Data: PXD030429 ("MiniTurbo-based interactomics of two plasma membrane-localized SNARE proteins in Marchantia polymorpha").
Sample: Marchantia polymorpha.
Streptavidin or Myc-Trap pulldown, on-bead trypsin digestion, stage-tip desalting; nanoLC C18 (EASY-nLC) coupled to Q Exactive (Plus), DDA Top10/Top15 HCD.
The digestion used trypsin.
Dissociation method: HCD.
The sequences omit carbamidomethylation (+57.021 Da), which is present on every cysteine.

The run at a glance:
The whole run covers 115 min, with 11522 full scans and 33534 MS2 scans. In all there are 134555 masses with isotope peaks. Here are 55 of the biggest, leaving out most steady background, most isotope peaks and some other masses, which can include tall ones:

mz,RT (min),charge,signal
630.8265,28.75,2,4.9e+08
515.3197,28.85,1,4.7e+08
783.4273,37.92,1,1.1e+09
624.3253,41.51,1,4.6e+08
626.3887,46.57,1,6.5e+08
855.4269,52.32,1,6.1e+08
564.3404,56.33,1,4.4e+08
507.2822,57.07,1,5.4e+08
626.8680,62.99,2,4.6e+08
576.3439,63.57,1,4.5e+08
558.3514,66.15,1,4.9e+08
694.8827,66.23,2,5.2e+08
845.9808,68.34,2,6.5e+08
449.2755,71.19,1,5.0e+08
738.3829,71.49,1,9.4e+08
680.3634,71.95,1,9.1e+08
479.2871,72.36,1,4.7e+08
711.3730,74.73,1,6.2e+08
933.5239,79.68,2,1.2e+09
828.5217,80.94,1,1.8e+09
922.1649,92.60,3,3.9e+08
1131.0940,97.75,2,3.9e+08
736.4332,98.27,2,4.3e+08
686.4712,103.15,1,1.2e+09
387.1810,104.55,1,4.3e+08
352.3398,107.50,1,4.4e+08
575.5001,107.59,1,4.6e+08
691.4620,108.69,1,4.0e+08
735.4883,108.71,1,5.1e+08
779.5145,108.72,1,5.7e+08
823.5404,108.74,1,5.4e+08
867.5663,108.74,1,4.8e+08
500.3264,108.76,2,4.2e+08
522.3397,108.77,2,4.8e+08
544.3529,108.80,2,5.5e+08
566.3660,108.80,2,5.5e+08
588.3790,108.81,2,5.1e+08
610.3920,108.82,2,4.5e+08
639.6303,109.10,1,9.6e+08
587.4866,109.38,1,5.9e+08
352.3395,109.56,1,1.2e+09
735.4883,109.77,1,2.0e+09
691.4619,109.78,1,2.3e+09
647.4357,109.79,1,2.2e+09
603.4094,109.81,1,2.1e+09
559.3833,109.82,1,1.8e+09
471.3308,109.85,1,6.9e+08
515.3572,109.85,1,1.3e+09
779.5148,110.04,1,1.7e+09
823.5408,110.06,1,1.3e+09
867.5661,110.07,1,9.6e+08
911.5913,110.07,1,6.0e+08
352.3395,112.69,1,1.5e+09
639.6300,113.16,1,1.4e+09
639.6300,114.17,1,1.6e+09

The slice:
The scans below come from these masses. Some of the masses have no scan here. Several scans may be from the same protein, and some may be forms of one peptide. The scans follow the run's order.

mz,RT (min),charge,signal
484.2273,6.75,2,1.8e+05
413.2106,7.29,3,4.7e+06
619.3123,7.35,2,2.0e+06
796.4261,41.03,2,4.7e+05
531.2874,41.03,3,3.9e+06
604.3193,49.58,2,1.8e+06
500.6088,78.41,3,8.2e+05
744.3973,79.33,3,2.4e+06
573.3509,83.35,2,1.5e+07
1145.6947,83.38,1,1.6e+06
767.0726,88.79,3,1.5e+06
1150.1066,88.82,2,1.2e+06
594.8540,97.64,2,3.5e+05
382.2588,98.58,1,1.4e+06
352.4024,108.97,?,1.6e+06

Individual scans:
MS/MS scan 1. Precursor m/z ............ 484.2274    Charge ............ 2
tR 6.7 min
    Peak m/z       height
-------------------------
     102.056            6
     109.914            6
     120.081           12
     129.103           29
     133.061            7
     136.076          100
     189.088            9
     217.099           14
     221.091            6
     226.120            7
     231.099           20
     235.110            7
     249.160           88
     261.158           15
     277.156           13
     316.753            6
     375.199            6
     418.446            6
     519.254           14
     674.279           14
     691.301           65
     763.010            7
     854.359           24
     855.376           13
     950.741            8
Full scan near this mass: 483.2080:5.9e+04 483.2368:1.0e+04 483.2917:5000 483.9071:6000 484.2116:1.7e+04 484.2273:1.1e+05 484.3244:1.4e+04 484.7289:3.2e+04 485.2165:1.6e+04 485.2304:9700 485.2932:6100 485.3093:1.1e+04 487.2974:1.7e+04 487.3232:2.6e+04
Ions assigned: y1 133.061, immonium Y 136.076, int(YG) 221.091, a2 249.160, y2 261.158, b2 277.156, y3 375.199, y5 519.254, y7-NH3 674.279, y7 691.301, y8 854.359
Call: IYGDGSNKN
Posterior probability: 99%
From: Uncharacterized protein (Mp_7g04100, A0AAF6BVZ3)

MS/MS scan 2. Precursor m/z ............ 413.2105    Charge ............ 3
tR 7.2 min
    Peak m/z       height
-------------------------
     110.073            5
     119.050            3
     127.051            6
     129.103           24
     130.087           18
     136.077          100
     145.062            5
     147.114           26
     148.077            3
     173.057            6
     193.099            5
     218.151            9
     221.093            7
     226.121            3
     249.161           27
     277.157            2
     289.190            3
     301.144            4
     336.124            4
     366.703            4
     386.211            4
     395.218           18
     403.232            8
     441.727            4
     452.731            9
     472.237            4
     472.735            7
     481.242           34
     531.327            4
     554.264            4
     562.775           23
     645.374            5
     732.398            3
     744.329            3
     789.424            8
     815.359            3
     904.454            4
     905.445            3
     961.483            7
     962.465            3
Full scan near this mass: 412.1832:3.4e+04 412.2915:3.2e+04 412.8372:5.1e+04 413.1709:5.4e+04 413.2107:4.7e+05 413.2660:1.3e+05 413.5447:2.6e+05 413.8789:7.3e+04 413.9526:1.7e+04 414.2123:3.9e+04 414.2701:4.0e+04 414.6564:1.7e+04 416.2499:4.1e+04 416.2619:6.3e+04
Against scan 1, this peptide measures about 270.17 Da heavier. Shared peaks include that scan's b2. Moved by the same mass: scan 1's y1 to 403.232 (y4 here), y2 to 531.327 (y5 here), y3 to 645.374 (y6 here), y5 to 789.424 (y8 here), y7 to 961.483 (y10 here).
Ions assigned: int(GS-H2O) 127.051, y1-H2O 129.103, y1-NH3 130.087, immonium Y 136.077, int(GS) 145.062, y1 147.114, int(GD) 173.057, int(YG-CO) 193.099, y2 218.151, int(YG) 221.093, a2 249.161, b2 277.157, y3 289.190, int(YGD) 336.124, y7(2+) 366.703, y8-H2O(2+) 386.211, y8(2+) 395.218, y4 403.232, y9(2+) 452.731, y10-H2O(2+) 472.237, y10-NH3(2+) 472.735, y10(2+) 481.242, y5 531.327, y11-NH3(2+) 554.264, y11(2+) 562.775, y6 645.374, y7 732.398, y8 789.424, y9 904.454, y10 961.483
Call: IYGDGSNKNAAK
Posterior probability: 99%
From: Uncharacterized protein (Mp_7g04100, A0AAF6BVZ3)

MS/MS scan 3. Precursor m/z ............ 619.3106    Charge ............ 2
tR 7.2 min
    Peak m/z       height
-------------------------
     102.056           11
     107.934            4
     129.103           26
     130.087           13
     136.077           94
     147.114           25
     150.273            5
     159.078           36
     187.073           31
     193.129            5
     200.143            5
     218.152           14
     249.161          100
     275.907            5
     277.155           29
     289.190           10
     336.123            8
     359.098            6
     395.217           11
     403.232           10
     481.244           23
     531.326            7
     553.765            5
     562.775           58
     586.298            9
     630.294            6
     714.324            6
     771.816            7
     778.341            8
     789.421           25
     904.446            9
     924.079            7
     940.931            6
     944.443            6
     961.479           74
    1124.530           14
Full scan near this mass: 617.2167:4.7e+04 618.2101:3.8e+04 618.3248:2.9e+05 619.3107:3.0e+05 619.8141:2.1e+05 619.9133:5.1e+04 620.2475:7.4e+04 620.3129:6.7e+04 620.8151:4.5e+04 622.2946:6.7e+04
The same neutral mass as scan 2, at another charge and at about the same time. The peaks in common include scan 2's y4, y5, y8, y8(2+), y9, y10, y10(2+) and y11(2+).
Ions assigned: y1-H2O 129.103, y1-NH3 130.087, immonium Y 136.077, y1 147.114, y2-H2O 200.143, y2 218.152, a2 249.161, b2 277.155, y3 289.190, int(YGD) 336.123, y8(2+) 395.217, y4 403.232, y10(2+) 481.244, y5 531.326, y11-H2O(2+) 553.765, y11(2+) 562.775, y8 789.421, y9 904.446, y10-NH3 944.443, y10 961.479, y11 1124.530
Call: IYGDGSNKNAAK
Posterior probability: 99%
From: Uncharacterized protein (Mp_7g04100, A0AAF6BVZ3)

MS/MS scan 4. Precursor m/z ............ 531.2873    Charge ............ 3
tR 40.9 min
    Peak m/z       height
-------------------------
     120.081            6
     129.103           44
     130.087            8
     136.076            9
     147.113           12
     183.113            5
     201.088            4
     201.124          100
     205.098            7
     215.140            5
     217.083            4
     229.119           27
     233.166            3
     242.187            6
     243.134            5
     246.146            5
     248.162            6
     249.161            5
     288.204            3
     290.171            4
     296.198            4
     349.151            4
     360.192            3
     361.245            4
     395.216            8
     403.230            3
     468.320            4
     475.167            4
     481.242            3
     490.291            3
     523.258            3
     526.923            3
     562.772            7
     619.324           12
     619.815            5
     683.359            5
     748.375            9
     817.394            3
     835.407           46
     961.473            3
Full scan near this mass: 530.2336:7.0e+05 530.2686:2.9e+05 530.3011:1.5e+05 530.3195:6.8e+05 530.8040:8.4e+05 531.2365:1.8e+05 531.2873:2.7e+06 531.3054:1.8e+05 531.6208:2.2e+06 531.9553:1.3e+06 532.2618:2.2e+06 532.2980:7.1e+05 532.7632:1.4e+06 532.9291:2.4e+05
Against scan 2, this peptide measures about 354.23 Da heavier. Shared peaks include that scan's y1, y4, y8(2+), y10, y10(2+) and y11(2+).
Ions assigned: y1-H2O 129.103, y1-NH3 130.087, immonium Y 136.076, y1 147.113, y2-NH3 201.124, int(LK) 242.187, y8(2+) 395.216, y4 403.230, b4 468.320, y10(2+) 481.242, y11(2+) 562.772, y13(2+) 683.359, y10 961.473
Call: [Acetyl]-ALKIYGDGSNKNAAK
Posterior probability: 99%
From: Uncharacterized protein (Mp_7g04100, A0AAF6BVZ3)

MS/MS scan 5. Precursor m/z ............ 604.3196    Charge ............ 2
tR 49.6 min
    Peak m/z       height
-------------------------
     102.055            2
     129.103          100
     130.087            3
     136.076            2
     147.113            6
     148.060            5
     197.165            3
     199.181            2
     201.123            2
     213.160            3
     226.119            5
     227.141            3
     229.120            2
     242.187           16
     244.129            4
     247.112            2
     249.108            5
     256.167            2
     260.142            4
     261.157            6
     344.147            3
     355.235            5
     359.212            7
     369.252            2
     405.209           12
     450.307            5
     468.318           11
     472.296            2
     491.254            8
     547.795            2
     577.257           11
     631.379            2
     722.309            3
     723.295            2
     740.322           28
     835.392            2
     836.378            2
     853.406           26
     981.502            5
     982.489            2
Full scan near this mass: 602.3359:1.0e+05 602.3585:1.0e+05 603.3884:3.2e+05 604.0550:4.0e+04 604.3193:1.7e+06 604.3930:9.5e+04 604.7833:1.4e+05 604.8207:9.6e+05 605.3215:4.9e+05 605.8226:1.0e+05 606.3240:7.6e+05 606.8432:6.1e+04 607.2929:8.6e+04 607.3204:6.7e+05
Against scan 4, this peptide measures about 384.22 Da lighter. Shared peaks include that scan's b4 and y1. Shifted by that mass, divided by the ion's charge: that scan's y10 to 577.257 (y6 here), y13(2+) to 491.254 (y9(2+) here).
Ions assigned: y1-H2O 129.103, y1-NH3 130.087, immonium Y 136.076, y1 147.113, b2 227.141, int(LK) 242.187, y2-NH3 244.129, y2 261.157, b3 355.235, y4 405.209, b4-H2O 450.307, b4 468.318, y9(2+) 491.254, y10(2+) 547.795, y6 577.257, b5 631.379, y7-H2O 722.309, y7-NH3 723.295, y7 740.322, y8-H2O 835.392, y8-NH3 836.378, y8 853.406, y9 981.502
Call: [Acetyl]-ALKIYGDGSNK
Posterior probability: 99%
From: Uncharacterized protein (Mp_7g04100, A0AAF6BVZ3)

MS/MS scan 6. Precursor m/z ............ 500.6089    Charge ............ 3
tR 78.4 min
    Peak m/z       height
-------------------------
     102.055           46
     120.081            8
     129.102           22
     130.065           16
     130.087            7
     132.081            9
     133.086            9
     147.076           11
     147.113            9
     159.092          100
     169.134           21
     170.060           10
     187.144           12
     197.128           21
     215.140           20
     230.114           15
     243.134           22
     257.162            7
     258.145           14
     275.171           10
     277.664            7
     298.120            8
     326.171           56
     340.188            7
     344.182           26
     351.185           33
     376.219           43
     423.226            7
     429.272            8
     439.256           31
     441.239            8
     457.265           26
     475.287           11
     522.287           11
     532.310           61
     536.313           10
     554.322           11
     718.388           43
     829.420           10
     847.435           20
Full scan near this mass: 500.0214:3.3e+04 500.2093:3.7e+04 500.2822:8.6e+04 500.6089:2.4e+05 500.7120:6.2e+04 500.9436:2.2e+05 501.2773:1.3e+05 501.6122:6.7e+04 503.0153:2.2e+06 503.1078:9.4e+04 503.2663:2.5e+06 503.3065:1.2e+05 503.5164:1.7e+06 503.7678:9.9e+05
Ions assigned: immonium E 102.055, y1-H2O 129.102, y1-NH3 130.087, y1 147.113, immonium W 159.092, int(PV-CO) 169.134, int(PV) 197.128, a2 215.140, int(TQ) 230.114, b2 243.134, y2-H2O 257.162, y2-NH3 258.145, y2 275.171, b3-H2O 326.171, b3 344.182, y6-NH3(2+) 351.185, y3 376.219, a4 429.272, b4-H2O 439.256, b4 457.265, y4 475.287, y5 532.310, b5-H2O 536.313, b5 554.322, y6 718.388, y7-H2O 829.420, y7 847.435
Call: IETLPVEWGVTQK
Posterior probability: 99%
From: Uncharacterized protein (Mp_7g04100, A0AAF6BVZ3)

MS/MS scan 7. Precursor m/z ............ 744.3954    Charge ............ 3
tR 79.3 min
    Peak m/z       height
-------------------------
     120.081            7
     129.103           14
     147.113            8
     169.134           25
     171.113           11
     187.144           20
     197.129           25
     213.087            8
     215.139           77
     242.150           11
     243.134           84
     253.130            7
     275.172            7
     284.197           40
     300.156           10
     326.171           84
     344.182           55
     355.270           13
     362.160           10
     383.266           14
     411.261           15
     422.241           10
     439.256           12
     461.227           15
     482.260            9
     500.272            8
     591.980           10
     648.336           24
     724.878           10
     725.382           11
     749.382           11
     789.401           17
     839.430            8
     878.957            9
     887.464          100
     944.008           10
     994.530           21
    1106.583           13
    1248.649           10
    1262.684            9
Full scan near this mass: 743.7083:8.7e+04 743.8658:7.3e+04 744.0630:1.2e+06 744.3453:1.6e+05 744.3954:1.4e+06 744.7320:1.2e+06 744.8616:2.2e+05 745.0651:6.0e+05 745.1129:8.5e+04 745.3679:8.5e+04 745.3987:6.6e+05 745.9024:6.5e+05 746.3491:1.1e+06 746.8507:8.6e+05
Ions assigned: immonium F 120.081, y1-H2O 129.103, y1 147.113, int(PV-CO) 169.134, int(PV) 197.129, a2 215.139, b2 243.134, y2 275.172, b3-H2O 326.171, b3 344.182, int(TLPV) 411.261, y3 422.241, b4-H2O 439.256, y5 648.336, y12(2+) 724.878, y12(2+) M+1 725.382, y6 749.382, y13(2+) 789.401, y15-NH3(2+) 878.957, y15(2+) 887.464, y16(2+) 944.008, y17(2+) 994.530, y9 1106.583, y11 1262.684
Call: IETLPVEWGVTQKTPEFQK as its M+1 isotope
Posterior probability: 99%
From: Uncharacterized protein (Mp_7g04100, A0AAF6BVZ3)

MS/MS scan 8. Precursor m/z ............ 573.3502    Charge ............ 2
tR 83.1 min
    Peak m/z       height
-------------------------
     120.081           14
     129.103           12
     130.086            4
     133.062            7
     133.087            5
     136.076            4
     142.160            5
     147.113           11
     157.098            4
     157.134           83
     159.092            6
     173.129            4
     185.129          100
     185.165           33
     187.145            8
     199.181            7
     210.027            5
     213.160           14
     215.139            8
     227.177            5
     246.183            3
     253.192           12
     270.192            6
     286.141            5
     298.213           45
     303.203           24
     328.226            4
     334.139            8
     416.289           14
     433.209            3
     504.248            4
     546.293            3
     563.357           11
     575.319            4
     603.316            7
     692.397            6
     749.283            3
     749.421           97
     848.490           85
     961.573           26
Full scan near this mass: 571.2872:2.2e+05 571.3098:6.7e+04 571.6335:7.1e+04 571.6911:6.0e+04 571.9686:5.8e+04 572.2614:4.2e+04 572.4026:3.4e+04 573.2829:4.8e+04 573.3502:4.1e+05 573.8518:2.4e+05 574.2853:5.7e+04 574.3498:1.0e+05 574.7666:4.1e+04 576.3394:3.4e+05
Ions assigned: immonium F 120.081, y1-H2O 129.103, y1-NH3 130.086, y1 147.113, int(VG) 157.098, a2 157.134, b2 185.129, int(IV-CO) 185.165, int(LI-CO) 199.181, int(IV) 213.160, int(LI) 227.177, y2 246.183, int(VGE) 286.141, b3 298.213, y3 303.203, int(GEF) 334.139, y4 416.289, int(VGEF) 433.209, y5 563.357, y6 692.397, y7 749.421, y8 848.490, y9 961.573
Call: ALIVGEFIGVK
Posterior probability: 99%
From: Uncharacterized protein (Mp_7g04100, A0AAF6BVZ3)

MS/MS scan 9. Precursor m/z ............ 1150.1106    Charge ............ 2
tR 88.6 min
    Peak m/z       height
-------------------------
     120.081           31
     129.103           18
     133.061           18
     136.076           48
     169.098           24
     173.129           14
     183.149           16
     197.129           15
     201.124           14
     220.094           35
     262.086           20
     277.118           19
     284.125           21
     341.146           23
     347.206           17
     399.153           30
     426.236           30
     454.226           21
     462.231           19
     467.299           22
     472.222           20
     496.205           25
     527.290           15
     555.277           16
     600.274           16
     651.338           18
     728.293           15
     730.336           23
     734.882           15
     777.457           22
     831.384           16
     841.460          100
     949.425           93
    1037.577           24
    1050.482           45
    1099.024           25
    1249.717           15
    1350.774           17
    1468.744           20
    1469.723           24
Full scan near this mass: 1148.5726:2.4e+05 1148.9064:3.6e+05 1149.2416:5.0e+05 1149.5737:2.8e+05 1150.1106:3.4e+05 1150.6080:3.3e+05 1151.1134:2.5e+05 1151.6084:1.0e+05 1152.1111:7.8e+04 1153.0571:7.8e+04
Ions assigned: immonium F 120.081, y1 133.061, int(VT-CO) 173.129, int(PV) 197.129, int(VT) 201.124, y2 220.094, b2 262.086, int(FE) 277.118, int(PEG) 284.125, int(PEGG) 341.146, int(PEGGI) 454.226, int(PIQK) 467.299, b4 472.222, y4 496.205, b5 600.274, b7-CH4SO 777.457, b7 841.460, y9 949.425, b9 1037.577, y10 1050.482, b11 1249.717, b12 1350.774
Call: M[Oxidation]NPIQKIPVLVTPEGGIFESN
Posterior probability: 90%
From: Uncharacterized protein (Mp_7g04100, A0AAF6BVZ3)

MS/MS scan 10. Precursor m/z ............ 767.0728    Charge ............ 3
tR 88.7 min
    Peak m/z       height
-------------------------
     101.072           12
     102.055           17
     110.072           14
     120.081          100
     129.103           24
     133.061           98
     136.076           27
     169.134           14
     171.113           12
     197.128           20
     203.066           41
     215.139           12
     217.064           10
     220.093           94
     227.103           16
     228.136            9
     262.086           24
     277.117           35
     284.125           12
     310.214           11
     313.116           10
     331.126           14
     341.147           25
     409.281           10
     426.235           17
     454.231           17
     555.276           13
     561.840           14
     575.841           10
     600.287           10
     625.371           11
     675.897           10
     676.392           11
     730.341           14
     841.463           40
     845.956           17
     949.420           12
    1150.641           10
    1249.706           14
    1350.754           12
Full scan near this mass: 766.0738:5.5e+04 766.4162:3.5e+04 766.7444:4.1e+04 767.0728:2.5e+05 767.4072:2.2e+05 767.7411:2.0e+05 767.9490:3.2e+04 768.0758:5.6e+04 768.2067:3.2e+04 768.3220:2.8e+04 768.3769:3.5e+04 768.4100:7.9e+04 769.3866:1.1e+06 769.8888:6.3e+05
Same neutral mass as scan 9, at another charge and at about the same time. The peaks in common include scan 9's b2, b5, b7, y1, y2 and y9.
Ions assigned: immonium Q 101.072, immonium E 102.055, immonium F 120.081, y1 133.061, int(PV-CO) 169.134, int(GI) 171.113, int(PV) 197.128, y2-NH3 203.066, y2 220.093, int(PE) 227.103, int(GGI) 228.136, b2 262.086, int(FE) 277.117, int(PEG) 284.125, int(IPV) 310.214, y3-H2O 331.126, int(PEGG) 341.147, int(PVLV) 409.281, int(PEGGI) 454.231, b10(2+) 575.841, b5 600.287, b11(2+) 625.371, b12(2+) 675.897, b12(2+) M+1 676.392, b7 841.463, y9 949.420
Call: M[Oxidation]NPIQKIPVLVTPEGGIFESN
Posterior probability: 90%
From: Uncharacterized protein (Mp_7g04100, A0AAF6BVZ3)

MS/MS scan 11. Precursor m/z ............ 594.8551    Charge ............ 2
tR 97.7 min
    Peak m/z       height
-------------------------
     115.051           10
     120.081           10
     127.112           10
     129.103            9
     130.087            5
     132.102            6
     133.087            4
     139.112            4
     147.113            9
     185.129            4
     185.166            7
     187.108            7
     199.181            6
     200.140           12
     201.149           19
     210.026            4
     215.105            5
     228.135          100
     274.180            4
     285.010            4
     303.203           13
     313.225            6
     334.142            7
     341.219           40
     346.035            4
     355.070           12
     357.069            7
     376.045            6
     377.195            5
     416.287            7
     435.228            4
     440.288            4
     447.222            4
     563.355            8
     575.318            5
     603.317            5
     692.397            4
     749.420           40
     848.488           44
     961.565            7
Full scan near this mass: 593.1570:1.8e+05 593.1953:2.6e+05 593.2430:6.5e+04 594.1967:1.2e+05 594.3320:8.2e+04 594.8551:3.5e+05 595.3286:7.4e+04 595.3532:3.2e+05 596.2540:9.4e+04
Relative to scan 8, the neutral mass is about 43.01 Da heavier. The peaks in common include scan 8's y1, y3, y4, y5, y6, y7, y8 and y9. Shifted by that mass: that scan's b2 to 228.135, b3 to 341.219.
Ions assigned: b1 115.051, immonium F 120.081, y1-H2O 129.103, y1-NH3 130.087, y1 147.113, a2 200.140, b2 228.135, y3 303.203, a3 313.225, int(GEF) 334.142, b3 341.219, y4 416.287, b4 440.288, int(GEFI) 447.222, y5 563.355, y6 692.397, y7 749.420, y8 848.488, y9 961.565
Call: [Carbamyl]-ALIVGEFIGVK
Posterior probability: 90%
From: Uncharacterized protein (Mp_7g04100, A0AAF6BVZ3)

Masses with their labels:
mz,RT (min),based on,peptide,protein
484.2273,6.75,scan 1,IYGDGSNKN,Uncharacterized protein (A0AAF6BVZ3)
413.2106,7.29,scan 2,IYGDGSNKNAAK,Uncharacterized protein (A0AAF6BVZ3)
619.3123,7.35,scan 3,IYGDGSNKNAAK,Uncharacterized protein (A0AAF6BVZ3)
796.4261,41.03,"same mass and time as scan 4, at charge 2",[Acetyl]-ALKIYGDGSNKNAAK,Uncharacterized protein (A0AAF6BVZ3)
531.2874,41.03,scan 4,[Acetyl]-ALKIYGDGSNKNAAK,Uncharacterized protein (A0AAF6BVZ3)
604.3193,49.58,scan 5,[Acetyl]-ALKIYGDGSNK,Uncharacterized protein (A0AAF6BVZ3)
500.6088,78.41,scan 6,IETLPVEWGVTQK,Uncharacterized protein (A0AAF6BVZ3)
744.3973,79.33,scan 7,IETLPVEWGVTQKTPEFQK as its M+1 isotope,Uncharacterized protein (A0AAF6BVZ3)
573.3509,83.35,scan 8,ALIVGEFIGVK,Uncharacterized protein (A0AAF6BVZ3)
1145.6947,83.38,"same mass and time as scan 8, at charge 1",ALIVGEFIGVK,Uncharacterized protein (A0AAF6BVZ3)
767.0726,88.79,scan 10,M[Oxidation]NPIQKIPVLVTPEGGIFESN,Uncharacterized protein (A0AAF6BVZ3)
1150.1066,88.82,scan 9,M[Oxidation]NPIQKIPVLVTPEGGIFESN,Uncharacterized protein (A0AAF6BVZ3)
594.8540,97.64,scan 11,[Carbamyl]-ALIVGEFIGVK,Uncharacterized protein (A0AAF6BVZ3)
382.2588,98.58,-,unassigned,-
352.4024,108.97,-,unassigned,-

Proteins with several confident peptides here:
- Scans 1, 2, 3, 4, 5, 6, 7, 8, 9, 10 and 11: 8 peptides of Uncharacterized protein (Mp_7g04100, A0AAF6BVZ3). These scans cover residues 2-67 of its 423 residues.